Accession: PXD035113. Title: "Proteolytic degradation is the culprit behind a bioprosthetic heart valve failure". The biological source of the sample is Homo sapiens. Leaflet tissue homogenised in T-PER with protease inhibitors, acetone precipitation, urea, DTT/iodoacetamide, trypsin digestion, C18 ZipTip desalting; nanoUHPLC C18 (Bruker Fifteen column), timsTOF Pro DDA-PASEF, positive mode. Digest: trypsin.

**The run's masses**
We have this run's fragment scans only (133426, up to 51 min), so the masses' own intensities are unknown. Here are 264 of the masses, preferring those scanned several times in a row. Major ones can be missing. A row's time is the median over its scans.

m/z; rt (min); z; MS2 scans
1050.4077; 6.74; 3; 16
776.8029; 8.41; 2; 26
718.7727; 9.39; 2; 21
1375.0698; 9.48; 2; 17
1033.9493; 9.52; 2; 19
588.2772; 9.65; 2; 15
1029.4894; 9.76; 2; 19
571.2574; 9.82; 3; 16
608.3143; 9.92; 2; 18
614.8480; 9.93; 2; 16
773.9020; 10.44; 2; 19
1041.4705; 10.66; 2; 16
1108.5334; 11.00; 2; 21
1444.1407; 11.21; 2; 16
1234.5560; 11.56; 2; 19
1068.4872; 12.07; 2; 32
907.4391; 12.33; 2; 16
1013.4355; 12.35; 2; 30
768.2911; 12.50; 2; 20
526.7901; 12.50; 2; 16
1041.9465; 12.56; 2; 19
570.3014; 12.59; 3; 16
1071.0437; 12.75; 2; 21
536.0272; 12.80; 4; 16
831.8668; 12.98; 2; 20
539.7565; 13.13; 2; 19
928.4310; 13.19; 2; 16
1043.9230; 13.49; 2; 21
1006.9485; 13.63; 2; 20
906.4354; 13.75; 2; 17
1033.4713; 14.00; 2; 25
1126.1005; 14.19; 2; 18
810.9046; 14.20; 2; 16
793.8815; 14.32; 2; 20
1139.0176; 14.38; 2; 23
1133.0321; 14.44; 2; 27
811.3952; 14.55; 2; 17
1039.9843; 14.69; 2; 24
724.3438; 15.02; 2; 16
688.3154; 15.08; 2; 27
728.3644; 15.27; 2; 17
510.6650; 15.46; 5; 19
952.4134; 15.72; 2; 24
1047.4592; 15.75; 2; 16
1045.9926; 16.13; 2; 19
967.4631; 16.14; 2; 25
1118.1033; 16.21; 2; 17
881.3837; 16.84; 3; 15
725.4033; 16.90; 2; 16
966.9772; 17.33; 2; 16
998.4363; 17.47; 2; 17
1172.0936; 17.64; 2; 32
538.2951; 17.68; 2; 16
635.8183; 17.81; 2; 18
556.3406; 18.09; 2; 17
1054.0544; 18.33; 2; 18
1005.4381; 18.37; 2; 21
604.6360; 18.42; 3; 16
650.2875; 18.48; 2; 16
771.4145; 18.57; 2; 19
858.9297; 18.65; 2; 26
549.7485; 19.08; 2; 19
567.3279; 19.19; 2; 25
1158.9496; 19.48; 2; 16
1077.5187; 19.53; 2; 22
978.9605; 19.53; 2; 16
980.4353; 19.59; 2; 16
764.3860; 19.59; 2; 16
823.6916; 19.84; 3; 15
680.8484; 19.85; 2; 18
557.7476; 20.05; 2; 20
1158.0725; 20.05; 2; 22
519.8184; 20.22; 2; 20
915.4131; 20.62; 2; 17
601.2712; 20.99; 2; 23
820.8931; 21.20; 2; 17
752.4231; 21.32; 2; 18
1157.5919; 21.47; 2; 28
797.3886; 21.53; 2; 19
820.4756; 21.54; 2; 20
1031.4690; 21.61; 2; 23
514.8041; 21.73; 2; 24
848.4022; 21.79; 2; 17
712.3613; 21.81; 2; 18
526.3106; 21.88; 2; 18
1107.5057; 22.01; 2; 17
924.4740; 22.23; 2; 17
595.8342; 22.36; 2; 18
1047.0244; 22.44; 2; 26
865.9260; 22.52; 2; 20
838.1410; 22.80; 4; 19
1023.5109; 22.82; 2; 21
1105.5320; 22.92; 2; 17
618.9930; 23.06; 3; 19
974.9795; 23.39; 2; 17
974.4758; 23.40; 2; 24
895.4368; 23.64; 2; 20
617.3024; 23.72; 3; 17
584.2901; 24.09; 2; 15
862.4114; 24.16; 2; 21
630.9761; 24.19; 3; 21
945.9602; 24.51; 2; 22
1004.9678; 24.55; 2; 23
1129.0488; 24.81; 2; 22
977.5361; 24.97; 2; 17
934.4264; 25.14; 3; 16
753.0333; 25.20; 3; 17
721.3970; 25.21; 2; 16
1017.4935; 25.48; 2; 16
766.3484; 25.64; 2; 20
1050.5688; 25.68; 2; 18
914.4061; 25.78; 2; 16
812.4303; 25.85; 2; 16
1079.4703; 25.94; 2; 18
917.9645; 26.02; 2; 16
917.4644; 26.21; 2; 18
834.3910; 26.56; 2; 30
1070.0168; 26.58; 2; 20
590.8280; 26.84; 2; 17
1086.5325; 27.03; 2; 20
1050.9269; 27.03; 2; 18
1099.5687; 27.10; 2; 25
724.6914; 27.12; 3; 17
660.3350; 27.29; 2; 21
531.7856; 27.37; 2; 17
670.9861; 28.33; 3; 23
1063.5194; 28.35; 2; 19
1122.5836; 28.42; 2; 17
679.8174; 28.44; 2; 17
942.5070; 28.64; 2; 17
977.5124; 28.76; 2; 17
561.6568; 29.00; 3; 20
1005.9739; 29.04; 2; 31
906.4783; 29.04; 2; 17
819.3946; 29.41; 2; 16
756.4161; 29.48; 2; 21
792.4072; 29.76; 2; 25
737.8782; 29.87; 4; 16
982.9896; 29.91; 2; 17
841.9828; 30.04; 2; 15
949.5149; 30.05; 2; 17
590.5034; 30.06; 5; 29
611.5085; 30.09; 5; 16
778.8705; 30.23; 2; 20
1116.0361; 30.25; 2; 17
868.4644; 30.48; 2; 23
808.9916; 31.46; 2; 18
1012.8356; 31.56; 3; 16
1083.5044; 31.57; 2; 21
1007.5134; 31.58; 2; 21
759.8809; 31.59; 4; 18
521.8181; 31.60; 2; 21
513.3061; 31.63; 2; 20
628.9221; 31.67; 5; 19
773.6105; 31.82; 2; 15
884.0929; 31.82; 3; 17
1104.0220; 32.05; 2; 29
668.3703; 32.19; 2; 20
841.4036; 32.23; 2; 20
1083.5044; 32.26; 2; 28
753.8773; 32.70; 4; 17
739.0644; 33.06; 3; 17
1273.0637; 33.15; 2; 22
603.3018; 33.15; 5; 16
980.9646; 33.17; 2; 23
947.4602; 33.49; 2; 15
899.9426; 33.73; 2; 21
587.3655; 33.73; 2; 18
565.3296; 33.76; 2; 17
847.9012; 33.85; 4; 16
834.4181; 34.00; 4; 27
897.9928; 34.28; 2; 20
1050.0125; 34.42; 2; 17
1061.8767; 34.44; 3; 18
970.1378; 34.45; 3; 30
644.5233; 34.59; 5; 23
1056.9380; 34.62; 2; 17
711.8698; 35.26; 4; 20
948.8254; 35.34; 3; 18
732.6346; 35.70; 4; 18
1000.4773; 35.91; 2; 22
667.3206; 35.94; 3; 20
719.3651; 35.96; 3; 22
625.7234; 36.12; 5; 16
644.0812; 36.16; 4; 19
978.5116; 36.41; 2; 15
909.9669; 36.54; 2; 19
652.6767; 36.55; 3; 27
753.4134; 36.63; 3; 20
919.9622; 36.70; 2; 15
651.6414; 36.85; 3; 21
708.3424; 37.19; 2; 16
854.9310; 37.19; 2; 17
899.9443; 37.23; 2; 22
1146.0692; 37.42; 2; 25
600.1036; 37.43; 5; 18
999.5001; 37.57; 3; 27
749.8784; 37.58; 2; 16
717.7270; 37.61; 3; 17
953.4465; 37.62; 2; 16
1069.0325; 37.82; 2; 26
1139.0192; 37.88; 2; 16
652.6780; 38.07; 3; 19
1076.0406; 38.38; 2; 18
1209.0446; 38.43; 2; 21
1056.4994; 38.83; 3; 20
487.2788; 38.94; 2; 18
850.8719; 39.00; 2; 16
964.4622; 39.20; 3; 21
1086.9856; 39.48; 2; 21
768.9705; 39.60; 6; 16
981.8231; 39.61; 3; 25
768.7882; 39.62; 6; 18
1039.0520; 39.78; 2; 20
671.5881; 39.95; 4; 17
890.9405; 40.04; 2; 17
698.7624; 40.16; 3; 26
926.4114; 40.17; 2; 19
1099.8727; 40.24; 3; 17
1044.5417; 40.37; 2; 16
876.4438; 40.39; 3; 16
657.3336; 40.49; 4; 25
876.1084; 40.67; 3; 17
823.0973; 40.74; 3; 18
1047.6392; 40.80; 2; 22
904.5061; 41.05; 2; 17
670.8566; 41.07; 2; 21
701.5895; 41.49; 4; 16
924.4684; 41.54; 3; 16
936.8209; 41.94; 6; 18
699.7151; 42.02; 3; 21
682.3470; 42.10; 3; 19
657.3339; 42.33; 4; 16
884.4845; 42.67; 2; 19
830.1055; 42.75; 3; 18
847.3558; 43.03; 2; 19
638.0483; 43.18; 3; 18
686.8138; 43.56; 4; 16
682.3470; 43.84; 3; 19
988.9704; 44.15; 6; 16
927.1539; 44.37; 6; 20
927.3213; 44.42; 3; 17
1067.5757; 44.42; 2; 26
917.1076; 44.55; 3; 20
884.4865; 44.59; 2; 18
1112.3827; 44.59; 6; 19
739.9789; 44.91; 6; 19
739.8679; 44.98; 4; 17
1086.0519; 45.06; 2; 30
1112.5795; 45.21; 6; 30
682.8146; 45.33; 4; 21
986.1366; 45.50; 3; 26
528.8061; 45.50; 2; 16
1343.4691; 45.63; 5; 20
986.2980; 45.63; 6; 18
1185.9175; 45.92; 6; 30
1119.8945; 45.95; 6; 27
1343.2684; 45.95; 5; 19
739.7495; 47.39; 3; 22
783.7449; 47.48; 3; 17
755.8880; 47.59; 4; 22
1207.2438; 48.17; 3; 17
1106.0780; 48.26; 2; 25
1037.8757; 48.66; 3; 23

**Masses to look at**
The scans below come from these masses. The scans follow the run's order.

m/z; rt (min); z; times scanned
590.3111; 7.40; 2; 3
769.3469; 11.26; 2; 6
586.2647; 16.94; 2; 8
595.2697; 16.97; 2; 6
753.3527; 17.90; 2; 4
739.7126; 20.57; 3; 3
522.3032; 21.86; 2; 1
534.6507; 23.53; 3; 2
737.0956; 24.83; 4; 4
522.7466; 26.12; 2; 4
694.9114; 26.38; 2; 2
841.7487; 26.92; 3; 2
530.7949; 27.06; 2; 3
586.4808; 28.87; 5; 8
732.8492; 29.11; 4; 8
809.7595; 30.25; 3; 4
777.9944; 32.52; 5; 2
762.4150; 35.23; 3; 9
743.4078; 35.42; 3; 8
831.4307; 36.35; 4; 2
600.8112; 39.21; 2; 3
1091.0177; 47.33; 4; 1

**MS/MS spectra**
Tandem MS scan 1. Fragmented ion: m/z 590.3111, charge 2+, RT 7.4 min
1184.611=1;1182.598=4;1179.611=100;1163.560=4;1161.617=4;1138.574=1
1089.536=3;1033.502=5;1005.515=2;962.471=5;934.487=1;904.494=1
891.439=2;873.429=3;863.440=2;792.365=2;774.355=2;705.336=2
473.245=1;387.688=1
Explained peaks:
- b5, 705.34
- b6-H2O, 774.36
- b6, 792.37
- a7, 863.44
- b7-H2O, 873.43
- b7, 891.44
- b8, 962.47
- y9-H2O, 1005.52
- b9, 1033.50
- parent, 1179.61
Assignment: RQQYESVAAK
Estimated confidence: 0.99

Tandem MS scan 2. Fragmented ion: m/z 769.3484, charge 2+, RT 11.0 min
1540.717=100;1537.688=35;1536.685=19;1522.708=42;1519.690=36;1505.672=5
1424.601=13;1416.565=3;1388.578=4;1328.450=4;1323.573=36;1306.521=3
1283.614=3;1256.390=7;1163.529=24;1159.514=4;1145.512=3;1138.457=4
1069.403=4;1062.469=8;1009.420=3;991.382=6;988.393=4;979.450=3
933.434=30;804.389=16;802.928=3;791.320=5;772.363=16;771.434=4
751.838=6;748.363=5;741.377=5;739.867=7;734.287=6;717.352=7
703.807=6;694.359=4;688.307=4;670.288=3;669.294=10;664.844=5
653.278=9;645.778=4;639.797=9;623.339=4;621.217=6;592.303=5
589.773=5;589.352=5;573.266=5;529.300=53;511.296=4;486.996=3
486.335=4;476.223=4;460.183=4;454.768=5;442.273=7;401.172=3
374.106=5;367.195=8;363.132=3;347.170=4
Explained peaks:
- a3, 347.17
- int(TC(+57.02)T), 363.13
- y4, 442.27
- int(GW(+31.99)SP), 460.18
- b4, 476.22
- y5-H2O, 511.30
- y5, 529.30
- y10-H2O²⁺, 573.27
- y11-H2O²⁺, 653.28
- y12-H2O²⁺, 703.81
- b7, 791.32
- y7, 804.39
- y8, 933.43
- b8-H2O, 991.38
- y9, 1062.47
- y10-H2O, 1145.51
- y10, 1163.53
- y11-NH3, 1306.52
- y11, 1323.57
- y12, 1424.60
- parent, 1537.69
Assignment: ITC(+57.02)TEEGW(+31.99)SPTPK
Estimated confidence: 0.90

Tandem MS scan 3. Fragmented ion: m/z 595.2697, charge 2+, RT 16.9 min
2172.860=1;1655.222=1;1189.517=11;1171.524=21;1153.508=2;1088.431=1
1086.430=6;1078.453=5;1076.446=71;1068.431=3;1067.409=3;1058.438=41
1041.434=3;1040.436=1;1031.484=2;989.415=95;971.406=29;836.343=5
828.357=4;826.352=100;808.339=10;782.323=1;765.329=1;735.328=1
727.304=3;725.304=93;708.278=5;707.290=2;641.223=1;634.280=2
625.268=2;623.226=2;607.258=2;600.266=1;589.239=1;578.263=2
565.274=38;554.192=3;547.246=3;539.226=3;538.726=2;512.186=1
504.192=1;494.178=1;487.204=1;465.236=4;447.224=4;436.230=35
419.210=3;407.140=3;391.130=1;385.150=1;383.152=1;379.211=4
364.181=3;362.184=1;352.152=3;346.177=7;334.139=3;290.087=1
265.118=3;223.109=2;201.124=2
Explained peaks:
- b2, 201.12
- int(YT), 265.12
- int(SYT-H2O), 334.14
- b3-H2O, 346.18
- int(SYT), 352.15
- y3-NH3, 362.18
- y3, 379.21
- int(TC(+57.02)E), 391.13
- y4-NH3, 419.21
- y4, 436.23
- b4-H2O, 447.22
- b4, 465.24
- y9²⁺, 538.73
- int(YTC(+57.02)E), 554.19
- y5, 565.27
- b5-H2O, 607.26
- b5, 625.27
- y6-H2O, 707.29
- y6-NH3, 708.28
- y6, 725.30
- y7-H2O, 808.34
- y7, 826.35
- y8-H2O, 971.41
- y8, 989.42
- y9-H2O, 1058.44
- y9, 1076.45
Assignment: LSYTC(+57.02)EGGFR
Estimated confidence: 0.99

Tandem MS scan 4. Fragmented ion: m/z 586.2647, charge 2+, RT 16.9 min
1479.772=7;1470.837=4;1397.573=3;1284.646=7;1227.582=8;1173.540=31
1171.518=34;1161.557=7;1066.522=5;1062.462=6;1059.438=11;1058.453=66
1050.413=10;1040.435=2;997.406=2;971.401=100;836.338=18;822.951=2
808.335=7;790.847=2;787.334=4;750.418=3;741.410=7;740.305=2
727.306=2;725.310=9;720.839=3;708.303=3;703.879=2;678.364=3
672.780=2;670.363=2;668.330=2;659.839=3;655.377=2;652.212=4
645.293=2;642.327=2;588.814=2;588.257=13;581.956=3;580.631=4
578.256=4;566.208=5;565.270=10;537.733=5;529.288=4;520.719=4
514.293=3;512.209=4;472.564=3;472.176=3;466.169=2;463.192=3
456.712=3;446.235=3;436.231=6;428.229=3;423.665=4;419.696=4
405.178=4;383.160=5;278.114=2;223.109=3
Relative to scan 3, this peptide measures about 18.01 Da lighter. Recurring here: that scan's y4, y5 and y6. Moved by the same mass: that scan's y7 to 808.34, y8 to 971.40, y9 to 1058.45.
Explained peaks:
- y4, 436.23
- y9-H2O²⁺, 520.72
- y5, 565.27
- y6, 725.31
- y7, 808.34
- y8, 971.40
- b9, 997.41
- y9-H2O, 1040.44
- y9, 1058.45
- parent, 1171.52
Assignment: LSYT(-18.01)C(+57.02)EGGFR
Estimated confidence: 0.90

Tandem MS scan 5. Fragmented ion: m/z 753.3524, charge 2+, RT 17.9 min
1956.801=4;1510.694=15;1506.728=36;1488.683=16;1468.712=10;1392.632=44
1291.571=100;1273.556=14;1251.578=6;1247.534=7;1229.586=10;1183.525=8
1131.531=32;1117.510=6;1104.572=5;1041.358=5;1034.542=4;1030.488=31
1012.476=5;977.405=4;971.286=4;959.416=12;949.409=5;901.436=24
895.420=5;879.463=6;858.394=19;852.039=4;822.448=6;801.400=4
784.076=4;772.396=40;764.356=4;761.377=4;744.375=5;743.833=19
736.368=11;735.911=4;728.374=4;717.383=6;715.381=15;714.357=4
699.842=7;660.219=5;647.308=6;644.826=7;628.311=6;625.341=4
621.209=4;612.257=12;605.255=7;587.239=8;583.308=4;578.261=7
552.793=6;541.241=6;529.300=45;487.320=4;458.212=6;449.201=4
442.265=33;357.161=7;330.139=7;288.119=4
Against scan 2, the neutral mass is about 31.99 Da lighter. The peaks in common include scan 2's y4 and y5. Shifted by that mass: scan 2's y7 to 772.40, y8 to 901.44, y9 to 1030.49, y10 to 1131.53, y11 to 1291.57.
Explained peaks:
- b3-H2O, 357.16
- y4, 442.27
- b4-H2O, 458.21
- y5, 529.30
- b5-H2O, 587.24
- b5, 605.26
- y6, 715.38
- y7, 772.40
- y8, 901.44
- a8, 949.41
- b8, 977.41
- y9-H2O, 1012.48
- y9, 1030.49
- y10, 1131.53
- y11-H2O, 1273.56
- y11, 1291.57
- y12, 1392.63
Assignment: ITC(+57.02)TEEGWSPTPK
Estimated confidence: 0.99

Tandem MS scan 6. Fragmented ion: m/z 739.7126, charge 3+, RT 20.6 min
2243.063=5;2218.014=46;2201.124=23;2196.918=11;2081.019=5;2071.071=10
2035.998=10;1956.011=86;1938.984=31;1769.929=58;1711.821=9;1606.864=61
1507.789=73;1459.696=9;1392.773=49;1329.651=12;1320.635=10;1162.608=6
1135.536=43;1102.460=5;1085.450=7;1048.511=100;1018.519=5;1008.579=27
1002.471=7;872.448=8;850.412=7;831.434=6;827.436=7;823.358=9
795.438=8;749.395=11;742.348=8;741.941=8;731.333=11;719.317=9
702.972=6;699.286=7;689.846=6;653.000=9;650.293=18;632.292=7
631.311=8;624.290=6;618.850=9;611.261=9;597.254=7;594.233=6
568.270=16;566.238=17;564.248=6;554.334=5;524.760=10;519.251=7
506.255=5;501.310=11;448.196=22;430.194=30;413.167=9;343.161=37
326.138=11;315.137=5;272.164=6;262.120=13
Explained peaks:
- b2, 262.12
- b3-H2O, 430.19
- b3, 448.20
- y4, 501.31
- int(WYVD), 564.25
- b4-NH3, 594.23
- b4, 611.26
- y10²⁺, 618.85
- y14-NH3²⁺, 795.44
- b14-NH3²⁺, 850.41
- y8, 1008.58
- y12, 1392.77
- y13, 1507.79
- y14, 1606.86
- y15, 1769.93
- y16-NH3, 1938.98
- y16, 1956.01
Assignment: FNWYVDGVEVH(+57.02)NAKTKPR
Estimated confidence: 0.20
Runners-up: FNWYVDGVEVHNAK(+57.02)TKPR, probability 0.15
The doubt is over which residue is modified.

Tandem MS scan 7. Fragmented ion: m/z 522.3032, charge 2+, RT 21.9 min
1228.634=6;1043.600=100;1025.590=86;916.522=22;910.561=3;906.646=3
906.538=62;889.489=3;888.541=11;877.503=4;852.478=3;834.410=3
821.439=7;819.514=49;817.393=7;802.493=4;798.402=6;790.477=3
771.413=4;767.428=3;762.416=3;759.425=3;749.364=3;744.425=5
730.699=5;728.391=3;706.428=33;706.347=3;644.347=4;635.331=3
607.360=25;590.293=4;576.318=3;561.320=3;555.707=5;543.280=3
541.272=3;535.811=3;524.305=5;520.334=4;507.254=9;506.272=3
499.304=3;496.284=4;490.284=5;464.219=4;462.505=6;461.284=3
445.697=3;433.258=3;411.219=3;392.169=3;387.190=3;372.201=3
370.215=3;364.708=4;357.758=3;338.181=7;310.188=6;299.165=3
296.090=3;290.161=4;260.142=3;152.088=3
Explained peaks:
- a3, 310.19
- b3, 338.18
- b5-H2O, 506.27
- y4, 520.33
- y5, 607.36
- y6, 706.43
- y7-NH3, 802.49
- y7, 819.51
- y8-H2O, 888.54
- y8, 906.54
- parent, 1043.60
Assignment: HSLVSFVVR
Estimated confidence: 0.99

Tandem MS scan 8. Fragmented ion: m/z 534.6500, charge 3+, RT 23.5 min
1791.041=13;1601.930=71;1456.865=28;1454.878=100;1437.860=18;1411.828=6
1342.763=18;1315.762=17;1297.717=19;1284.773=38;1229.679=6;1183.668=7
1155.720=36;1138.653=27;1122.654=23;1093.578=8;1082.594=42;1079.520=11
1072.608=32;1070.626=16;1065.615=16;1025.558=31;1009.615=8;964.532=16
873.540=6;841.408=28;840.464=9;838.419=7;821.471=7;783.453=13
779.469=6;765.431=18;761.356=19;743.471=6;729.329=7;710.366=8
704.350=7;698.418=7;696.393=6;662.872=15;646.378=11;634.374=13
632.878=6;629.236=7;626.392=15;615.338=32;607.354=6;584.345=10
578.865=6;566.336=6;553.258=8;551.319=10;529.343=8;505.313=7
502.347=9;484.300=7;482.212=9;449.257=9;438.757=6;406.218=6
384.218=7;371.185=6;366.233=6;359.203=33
Explained peaks:
- y9-H2O²⁺, 505.31
- b11²⁺, 615.34
- y11-NH3²⁺, 634.37
- b12-H2O²⁺, 662.87
- y7, 743.47
- y9-H2O, 1009.62
- y10, 1155.72
- b11, 1229.68
- y11, 1284.77
- b12, 1342.76
- y13-NH3, 1437.86
- y13, 1454.88
Assignment: FGLEKRQGALELIK
Estimated confidence: 0.90

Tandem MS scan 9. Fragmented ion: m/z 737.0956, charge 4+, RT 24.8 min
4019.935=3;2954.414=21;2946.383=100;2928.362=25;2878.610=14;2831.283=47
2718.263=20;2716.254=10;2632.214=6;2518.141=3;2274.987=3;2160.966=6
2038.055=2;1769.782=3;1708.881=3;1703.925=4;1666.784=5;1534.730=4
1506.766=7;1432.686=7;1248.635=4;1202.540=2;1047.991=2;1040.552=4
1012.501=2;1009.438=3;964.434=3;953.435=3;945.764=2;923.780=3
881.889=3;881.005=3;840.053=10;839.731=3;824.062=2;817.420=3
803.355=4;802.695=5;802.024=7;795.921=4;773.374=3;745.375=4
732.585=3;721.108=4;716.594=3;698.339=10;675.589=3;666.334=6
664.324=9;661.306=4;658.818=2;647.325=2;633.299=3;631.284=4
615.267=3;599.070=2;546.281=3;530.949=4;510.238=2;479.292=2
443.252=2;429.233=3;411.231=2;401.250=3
Explained peaks:
- b4-H2O, 411.23
- b4, 429.23
- y8²⁺, 510.24
- y4, 546.28
- y5, 661.31
- parent-H2O⁴⁺, 732.59
- y19³⁺, 802.02
- y19²⁺, 1202.54
- b13-NH3, 1534.73
- y17, 2160.97
- y18, 2274.99
Assignment: IDSLLENDRQ(+0.98)QTHM(+15.99)LDVMQDHFSR
Estimated confidence: 0.35
Runners-up: IDSLLEN(+0.98)DRQQTHMLDVM(+15.99)QDHFSR, probability 0.10; IDSLLENDRQQ(+0.98)THMLDVM(+15.99)QDHFSR, probability 0.05; IDSLLENDRQ(+0.98)QTHMLDVM(+15.99)QDHFSR, probability 0.05
The doubt is over which residue is modified.

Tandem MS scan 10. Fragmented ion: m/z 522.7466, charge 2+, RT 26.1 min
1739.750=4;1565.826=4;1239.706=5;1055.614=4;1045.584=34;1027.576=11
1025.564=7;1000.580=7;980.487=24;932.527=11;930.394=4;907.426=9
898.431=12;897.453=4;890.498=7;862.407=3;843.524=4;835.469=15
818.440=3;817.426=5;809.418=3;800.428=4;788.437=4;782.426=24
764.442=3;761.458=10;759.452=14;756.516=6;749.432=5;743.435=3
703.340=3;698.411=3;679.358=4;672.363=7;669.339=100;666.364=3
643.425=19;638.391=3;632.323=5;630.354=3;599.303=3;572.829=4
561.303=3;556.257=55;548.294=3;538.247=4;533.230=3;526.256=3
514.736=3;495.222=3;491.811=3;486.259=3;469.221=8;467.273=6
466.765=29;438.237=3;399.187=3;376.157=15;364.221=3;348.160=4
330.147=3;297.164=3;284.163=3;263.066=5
Explained peaks:
- b2, 263.07
- a3, 348.16
- b3, 376.16
- y3, 469.22
- y4-H2O, 538.25
- y4, 556.26
- y5, 669.34
- y6, 782.43
- y7, 897.45
Assignment: M(+15.99)DILSYMR
Estimated confidence: 0.99

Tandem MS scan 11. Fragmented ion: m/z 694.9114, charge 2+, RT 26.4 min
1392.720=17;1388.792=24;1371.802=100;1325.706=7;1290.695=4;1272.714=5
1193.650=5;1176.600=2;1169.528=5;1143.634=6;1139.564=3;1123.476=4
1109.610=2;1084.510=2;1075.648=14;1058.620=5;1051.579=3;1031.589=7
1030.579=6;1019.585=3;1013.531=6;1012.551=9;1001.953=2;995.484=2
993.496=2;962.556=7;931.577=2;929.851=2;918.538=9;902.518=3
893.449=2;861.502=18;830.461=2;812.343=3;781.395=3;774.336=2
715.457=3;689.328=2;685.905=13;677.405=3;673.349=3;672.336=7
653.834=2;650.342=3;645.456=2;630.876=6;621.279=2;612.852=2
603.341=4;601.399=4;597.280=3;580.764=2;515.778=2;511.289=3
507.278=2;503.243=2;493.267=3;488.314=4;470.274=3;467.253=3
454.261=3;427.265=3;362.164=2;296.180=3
Explained peaks:
- b3, 427.27
- y4, 488.31
- b8-NH3²⁺, 507.28
- b4-NH3, 511.29
- b8²⁺, 515.78
- b10-H2O²⁺, 612.85
- y10²⁺, 630.88
- parent-H2O²⁺, 685.91
- y7, 861.50
- y8, 962.56
- b8-H2O, 1012.55
- b8-NH3, 1013.53
- y9-NH3, 1058.62
- y9, 1075.65
- b9, 1143.63
Assignment: QK(+57.02)LTPLYELVK
Estimated confidence: 0.40
Runners-up: (+57.02)-QKLTPLYELVK, probability 0.35
The doubt is over which residue is modified.

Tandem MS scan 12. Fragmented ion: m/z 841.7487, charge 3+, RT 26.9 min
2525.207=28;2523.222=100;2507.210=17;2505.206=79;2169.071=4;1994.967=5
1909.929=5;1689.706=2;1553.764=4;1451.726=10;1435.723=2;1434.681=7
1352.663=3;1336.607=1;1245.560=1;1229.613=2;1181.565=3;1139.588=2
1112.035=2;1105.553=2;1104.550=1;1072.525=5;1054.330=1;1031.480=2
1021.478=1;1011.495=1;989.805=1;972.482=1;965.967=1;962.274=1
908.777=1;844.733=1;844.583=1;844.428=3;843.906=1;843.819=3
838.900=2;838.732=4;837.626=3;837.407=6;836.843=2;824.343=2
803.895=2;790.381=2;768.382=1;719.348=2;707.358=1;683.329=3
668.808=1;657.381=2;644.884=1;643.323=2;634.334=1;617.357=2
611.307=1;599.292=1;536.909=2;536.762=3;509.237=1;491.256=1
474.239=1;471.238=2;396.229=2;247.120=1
Explained peaks:
- y11²⁺, 536.76
- y14²⁺, 683.33
- y8, 790.38
- b17-NH3²⁺, 965.97
- b8, 972.48
- y11, 1072.53
- b11, 1352.66
- b12-NH3, 1434.68
- b12, 1451.73
- y18, 1909.93
- parent, 2523.22
Assignment: QPQFISRDWHGVPGQVDAAMAGR
Estimated confidence: 0.90

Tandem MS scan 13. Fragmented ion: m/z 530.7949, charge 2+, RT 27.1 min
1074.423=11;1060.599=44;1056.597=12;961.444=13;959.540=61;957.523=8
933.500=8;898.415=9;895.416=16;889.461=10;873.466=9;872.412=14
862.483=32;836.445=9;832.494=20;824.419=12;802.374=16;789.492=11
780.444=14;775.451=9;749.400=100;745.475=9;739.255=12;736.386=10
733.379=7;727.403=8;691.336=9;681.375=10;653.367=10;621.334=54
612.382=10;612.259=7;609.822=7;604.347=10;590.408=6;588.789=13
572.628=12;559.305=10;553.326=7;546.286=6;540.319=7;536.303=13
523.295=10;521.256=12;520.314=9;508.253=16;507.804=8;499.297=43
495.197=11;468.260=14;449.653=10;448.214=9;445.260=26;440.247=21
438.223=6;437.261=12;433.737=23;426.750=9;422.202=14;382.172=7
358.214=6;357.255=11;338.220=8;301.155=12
Explained peaks:
- b4, 440.25
- y4, 508.25
- b5-NH3, 536.30
- b5, 553.33
- y5, 621.33
- y6, 749.40
- y7, 862.48
- y8, 959.54
Assignment: TPLQLFEGR
Estimated confidence: 0.98

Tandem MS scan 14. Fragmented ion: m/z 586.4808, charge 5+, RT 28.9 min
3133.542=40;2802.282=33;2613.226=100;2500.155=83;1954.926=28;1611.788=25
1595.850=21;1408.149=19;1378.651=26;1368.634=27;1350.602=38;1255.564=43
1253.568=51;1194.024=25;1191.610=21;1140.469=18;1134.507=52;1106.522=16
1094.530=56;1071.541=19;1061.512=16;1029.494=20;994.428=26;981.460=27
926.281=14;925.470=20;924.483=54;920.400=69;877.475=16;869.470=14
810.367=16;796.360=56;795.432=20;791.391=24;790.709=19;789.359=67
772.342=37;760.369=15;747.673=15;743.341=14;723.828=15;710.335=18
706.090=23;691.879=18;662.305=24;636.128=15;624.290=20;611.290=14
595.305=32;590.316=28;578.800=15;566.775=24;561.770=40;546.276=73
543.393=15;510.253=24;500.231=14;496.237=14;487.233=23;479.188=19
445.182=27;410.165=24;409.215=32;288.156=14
Explained peaks:
- a3, 288.16
- y3, 409.22
- y4, 546.28
- y10²⁺, 624.29
- y6-NH3, 772.34
- y6, 789.36
- y19³⁺, 796.36
- y7, 920.40
- b18-H2O²⁺, 1061.51
- y9, 1134.51
- y19²⁺, 1194.02
- b23-H2O²⁺, 1368.63
- y11, 1378.65
- y23²⁺, 1408.15
- y20, 2500.16
- y21, 2613.23
Assignment: IDSLLENDRQQTHMLDVMQDHFSR
Estimated confidence: 0.90

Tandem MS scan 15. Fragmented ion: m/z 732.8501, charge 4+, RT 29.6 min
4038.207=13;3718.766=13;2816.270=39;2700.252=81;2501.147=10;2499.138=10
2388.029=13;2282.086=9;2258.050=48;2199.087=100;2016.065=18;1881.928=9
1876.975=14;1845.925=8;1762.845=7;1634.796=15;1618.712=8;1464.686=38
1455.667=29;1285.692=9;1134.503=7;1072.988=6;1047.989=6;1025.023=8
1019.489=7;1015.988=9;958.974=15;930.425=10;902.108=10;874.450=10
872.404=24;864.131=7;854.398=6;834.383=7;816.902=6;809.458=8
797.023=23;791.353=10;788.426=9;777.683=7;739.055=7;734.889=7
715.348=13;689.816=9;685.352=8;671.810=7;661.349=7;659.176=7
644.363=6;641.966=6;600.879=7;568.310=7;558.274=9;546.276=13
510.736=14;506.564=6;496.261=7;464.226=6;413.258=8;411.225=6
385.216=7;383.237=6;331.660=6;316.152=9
Explained peaks:
- b3, 316.15
- b4-H2O, 411.23
- y4, 546.28
- y11²⁺, 689.82
- y8, 1019.49
- y9, 1134.50
- parent²⁺, 1464.69
- y18, 2258.05
- y22, 2700.25
Assignment: IDSLLENDRQQTHMLDVMQDHFSR
Estimated confidence: 0.90

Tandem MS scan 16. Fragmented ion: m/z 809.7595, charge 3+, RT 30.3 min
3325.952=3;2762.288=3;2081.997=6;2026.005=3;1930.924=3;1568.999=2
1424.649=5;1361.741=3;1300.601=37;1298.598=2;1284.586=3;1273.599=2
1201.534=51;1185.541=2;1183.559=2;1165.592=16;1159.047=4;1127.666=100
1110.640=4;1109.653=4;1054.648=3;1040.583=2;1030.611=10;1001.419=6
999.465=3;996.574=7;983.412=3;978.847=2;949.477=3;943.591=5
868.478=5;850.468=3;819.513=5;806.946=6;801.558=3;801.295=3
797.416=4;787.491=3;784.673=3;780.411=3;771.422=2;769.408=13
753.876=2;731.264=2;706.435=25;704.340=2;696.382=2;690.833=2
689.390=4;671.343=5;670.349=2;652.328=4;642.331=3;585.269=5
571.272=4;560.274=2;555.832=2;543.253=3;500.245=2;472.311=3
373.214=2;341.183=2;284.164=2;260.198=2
Explained peaks:
- y2, 260.20
- b3-H2O, 284.16
- int(VPSG), 341.18
- b10²⁺, 500.25
- y11-NH3²⁺, 555.83
- int(PSGVTE), 571.27
- y7, 787.49
- b8, 797.42
- y9, 943.59
- b10, 999.47
- y10, 1030.61
- y11-H2O, 1109.65
- y11-NH3, 1110.64
- y11, 1127.67
- b12, 1201.53
- b13, 1300.60
Assignment: VTTVASHTSDSDVPSGVTEVVVKL
Estimated confidence: 0.90

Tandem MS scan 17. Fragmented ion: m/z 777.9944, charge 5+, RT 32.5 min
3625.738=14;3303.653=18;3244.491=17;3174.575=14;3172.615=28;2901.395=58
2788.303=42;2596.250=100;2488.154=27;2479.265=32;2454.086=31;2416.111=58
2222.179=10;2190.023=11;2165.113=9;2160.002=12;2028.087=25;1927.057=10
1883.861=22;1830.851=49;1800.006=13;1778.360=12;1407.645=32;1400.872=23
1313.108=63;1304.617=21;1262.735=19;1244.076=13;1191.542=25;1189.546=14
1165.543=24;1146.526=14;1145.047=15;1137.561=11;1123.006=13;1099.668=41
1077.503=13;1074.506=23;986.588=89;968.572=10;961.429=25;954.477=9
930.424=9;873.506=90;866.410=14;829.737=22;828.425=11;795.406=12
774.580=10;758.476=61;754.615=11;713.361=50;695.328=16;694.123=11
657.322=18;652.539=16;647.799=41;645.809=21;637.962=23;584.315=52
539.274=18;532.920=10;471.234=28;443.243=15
Explained peaks:
- b4, 471.23
- b5, 584.32
- b11²⁺, 647.80
- b12-H2O²⁺, 695.33
- b6, 713.36
- y8, 758.48
- parent-NH3⁵⁺, 774.58
- y9, 873.51
- y10-H2O, 968.57
- y10, 986.59
- y11, 1099.67
- b10, 1165.54
- b22²⁺, 1244.08
- y12, 1262.74
- y18, 1927.06
- y19, 2028.09
- y21, 2222.18
- b21, 2416.11
- y23, 2479.27
Assignment: SFVHLEPMSHELPC(+57.02)GHTQTVQAHYILN(+0.98)GGTLLGLK
Estimated confidence: 0.90

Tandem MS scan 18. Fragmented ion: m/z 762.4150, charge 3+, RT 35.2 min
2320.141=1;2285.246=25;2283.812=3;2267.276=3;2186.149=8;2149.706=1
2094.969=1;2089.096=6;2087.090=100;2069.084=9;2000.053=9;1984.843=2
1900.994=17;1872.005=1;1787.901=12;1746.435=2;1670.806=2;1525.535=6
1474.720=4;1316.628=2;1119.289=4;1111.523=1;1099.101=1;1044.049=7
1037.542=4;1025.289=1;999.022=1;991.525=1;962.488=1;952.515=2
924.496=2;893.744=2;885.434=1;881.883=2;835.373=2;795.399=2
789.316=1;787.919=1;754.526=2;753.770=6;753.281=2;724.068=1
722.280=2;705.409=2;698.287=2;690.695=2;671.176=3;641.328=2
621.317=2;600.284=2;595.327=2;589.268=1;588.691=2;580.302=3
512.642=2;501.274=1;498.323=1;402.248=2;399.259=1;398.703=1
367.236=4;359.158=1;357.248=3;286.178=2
Explained peaks:
- b3, 286.18
- b4-H2O, 367.24
- int(VSVL), 399.26
- b5, 498.32
- y16-H2O²⁺, 991.53
- y8, 1037.54
- y17²⁺, 1044.05
- y11, 1474.72
- y14, 1787.90
- y15, 1900.99
- y16, 2000.05
- y17-H2O, 2069.08
- y17, 2087.09
- y18, 2186.15
Assignment: VVSVLTVLH(+57.02)QDWLNGKEYK
Estimated confidence: 0.15
Runners-up: VVSVLTVLHQDWLNGK(+57.02)EYK, probability 0.10; VVSVLTVLHQD(+57.02)WLNGKEYK, probability 0.05; VVSVLTVLHQDWLNGKE(+57.02)YK, probability 0.05
The doubt is over which residue is modified.

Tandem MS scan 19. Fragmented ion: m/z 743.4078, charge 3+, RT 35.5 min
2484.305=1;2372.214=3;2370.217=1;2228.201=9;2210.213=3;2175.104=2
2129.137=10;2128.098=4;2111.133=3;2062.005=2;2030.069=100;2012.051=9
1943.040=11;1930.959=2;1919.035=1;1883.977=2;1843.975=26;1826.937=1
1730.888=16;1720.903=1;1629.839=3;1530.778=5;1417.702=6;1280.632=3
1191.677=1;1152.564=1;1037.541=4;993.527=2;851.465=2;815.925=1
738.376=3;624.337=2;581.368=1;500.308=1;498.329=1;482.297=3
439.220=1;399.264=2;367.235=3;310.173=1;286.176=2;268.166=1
Explained peaks:
- b3-H2O, 268.17
- b3, 286.18
- y2, 310.17
- b4-H2O, 367.24
- y3, 439.22
- b5, 498.33
- b6-H2O, 581.37
- y5, 624.34
- y6, 738.38
- y7, 851.47
- y8, 1037.54
- y9, 1152.56
- b11, 1191.68
- y10, 1280.63
- y11, 1417.70
- y12, 1530.78
- y13, 1629.84
- y14, 1730.89
- y15-NH3, 1826.94
- y15, 1843.98
- b17, 1919.04
- y16, 1943.04
- y17-H2O, 2012.05
- y17, 2030.07
- y18-H2O, 2111.13
- y18, 2129.14
- parent, 2228.20
Assignment: VVSVLTVLHQDWLNGKEYK
Estimated confidence: 0.99

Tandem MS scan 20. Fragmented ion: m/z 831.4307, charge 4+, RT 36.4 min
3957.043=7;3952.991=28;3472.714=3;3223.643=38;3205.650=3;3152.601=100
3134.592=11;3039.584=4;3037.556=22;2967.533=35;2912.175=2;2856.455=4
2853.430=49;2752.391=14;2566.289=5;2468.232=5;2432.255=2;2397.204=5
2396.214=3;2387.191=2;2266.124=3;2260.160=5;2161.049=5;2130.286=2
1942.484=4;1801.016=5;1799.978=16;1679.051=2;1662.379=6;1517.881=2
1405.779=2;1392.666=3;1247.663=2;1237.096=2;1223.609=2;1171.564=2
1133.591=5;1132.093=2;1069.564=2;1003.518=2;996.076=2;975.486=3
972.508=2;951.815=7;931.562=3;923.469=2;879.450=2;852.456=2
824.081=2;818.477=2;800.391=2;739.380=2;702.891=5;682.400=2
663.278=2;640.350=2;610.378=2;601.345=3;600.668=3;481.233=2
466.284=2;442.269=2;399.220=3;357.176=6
Explained peaks:
- b4, 357.18
- y7²⁺, 466.28
- y16³⁺, 600.67
- y4, 610.38
- y12²⁺, 702.89
- y6, 818.48
- y7, 931.56
- y26³⁺, 951.82
- b14, 1392.67
- y13, 1517.88
- y16, 1799.98
- y19, 2161.05
- y20, 2260.16
- y21, 2397.20
- y22, 2468.23
- y25, 2752.39
- y26, 2853.43
- y28, 3037.56
- y29-H2O, 3134.59
- y29, 3152.60
- y30-H2O, 3205.65
- y30, 3223.64
Assignment: VADALTNAVAHVDDMPNALSALSDLHAH(+57.02)KLR
Estimated confidence: 0.40
Runners-up: VADALTNAVAHVDDMPNALSALSDLHAHK(+57.02)LR, probability 0.30
The doubt is over which residue is modified.

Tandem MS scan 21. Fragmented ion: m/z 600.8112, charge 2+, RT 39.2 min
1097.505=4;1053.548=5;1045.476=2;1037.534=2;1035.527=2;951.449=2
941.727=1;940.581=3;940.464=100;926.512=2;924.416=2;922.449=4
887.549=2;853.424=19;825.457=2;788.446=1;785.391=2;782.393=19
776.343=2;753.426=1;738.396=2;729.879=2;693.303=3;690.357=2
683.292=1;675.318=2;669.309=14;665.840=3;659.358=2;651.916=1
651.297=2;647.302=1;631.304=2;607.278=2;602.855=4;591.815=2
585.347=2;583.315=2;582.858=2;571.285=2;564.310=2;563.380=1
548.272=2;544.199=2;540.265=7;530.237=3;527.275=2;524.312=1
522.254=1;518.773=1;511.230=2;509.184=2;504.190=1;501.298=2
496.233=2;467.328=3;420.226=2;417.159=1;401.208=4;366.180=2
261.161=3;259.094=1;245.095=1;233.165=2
Explained peaks:
- a2, 233.17
- int(EE), 259.09
- b2, 261.16
- y4-H2O, 522.25
- y9²⁺, 527.28
- y4, 540.27
- parent-H2O²⁺, 591.82
- y5-H2O, 651.30
- y5, 669.31
- y6, 782.39
- y7, 853.42
- y8-H2O, 922.45
- y8, 940.46
- y9-H2O, 1035.53
- y9, 1053.55
Assignment: FLSALEEYTK
Estimated confidence: 0.99

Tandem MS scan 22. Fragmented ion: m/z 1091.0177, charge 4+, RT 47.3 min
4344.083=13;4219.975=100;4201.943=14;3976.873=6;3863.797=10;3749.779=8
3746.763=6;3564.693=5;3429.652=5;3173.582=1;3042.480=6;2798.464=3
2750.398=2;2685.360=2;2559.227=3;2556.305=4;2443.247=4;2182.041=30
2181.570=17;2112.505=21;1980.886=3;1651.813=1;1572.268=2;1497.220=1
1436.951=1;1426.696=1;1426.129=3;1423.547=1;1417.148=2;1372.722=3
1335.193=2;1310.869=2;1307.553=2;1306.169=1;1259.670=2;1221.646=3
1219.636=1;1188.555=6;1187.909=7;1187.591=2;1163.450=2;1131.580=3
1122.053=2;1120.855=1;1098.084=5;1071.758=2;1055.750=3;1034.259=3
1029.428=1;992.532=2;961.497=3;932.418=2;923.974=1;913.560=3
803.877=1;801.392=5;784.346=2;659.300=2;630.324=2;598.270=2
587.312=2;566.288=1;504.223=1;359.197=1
Explained peaks:
- y10²⁺, 566.29
- b6, 598.27
- y11²⁺, 630.32
- b7, 784.35
- y10, 1131.58
- y21²⁺, 1221.65
- y12, 1372.72
- y23, 2685.36
- y24, 2798.46
- y26, 3042.48
- y27, 3173.58
- y32-NH3, 3746.76
- y36-NH3, 4201.94
Assignment: AAPFNN(-17.03)WM(+15.99)EGAMEDLQDTFIVHTIEEIQGLTTAHEQFK
Estimated confidence: 0.10
Runners-up: AAPFNNWMEGAM(+15.99)EDLQ(-17.03)DTFIVHTIEEIQGLTTAHEQFK, probability 0.10; AAPFNN(-17.03)WMEGAM(+15.99)EDLQDTFIVHTIEEIQGLTTAHEQFK, probability 0.05; AAPFN(-17.03)NWMEGAM(+15.99)EDLQDTFIVHTIEEIQGLTTAHEQFK, probability 0.05
The doubt is over which residue is modified.

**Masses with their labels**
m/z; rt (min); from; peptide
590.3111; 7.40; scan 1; RQQYESVAAK
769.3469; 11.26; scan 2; ITC(+57.02)TEEGW(+31.99)SPTPK
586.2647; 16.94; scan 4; LSYT(-18.01)C(+57.02)EGGFR
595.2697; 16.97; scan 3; LSYTC(+57.02)EGGFR
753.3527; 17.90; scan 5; ITC(+57.02)TEEGWSPTPK
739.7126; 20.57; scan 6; FNWYVDGVEVH(+57.02)NAKTKPR (only a guess)
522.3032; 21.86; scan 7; HSLVSFVVR
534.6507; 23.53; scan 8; FGLEKRQGALELIK
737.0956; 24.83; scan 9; IDSLLENDRQ(+0.98)QTHM(+15.99)LDVMQDHFSR (only a guess)
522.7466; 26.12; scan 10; M(+15.99)DILSYMR
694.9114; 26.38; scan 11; QK(+57.02)LTPLYELVK (only a guess)
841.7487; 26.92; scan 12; QPQFISRDWHGVPGQVDAAMAGR
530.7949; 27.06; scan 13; TPLQLFEGR
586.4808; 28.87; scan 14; IDSLLENDRQQTHMLDVMQDHFSR
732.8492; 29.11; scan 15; IDSLLENDRQQTHMLDVMQDHFSR
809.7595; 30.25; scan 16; VTTVASHTSDSDVPSGVTEVVVKL
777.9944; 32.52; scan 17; SFVHLEPMSHELPC(+57.02)GHTQTVQAHYILN(+0.98)GGTLLGLK
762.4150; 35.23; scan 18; VVSVLTVLH(+57.02)QDWLNGKEYK (only a guess)
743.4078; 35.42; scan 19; VVSVLTVLHQDWLNGKEYK
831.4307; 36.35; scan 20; VADALTNAVAHVDDMPNALSALSDLHAH(+57.02)KLR (only a guess)
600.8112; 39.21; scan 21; FLSALEEYTK
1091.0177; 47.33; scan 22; AAPFNN(-17.03)WM(+15.99)EGAMEDLQDTFIVHTIEEIQGLTTAHEQFK (only a guess)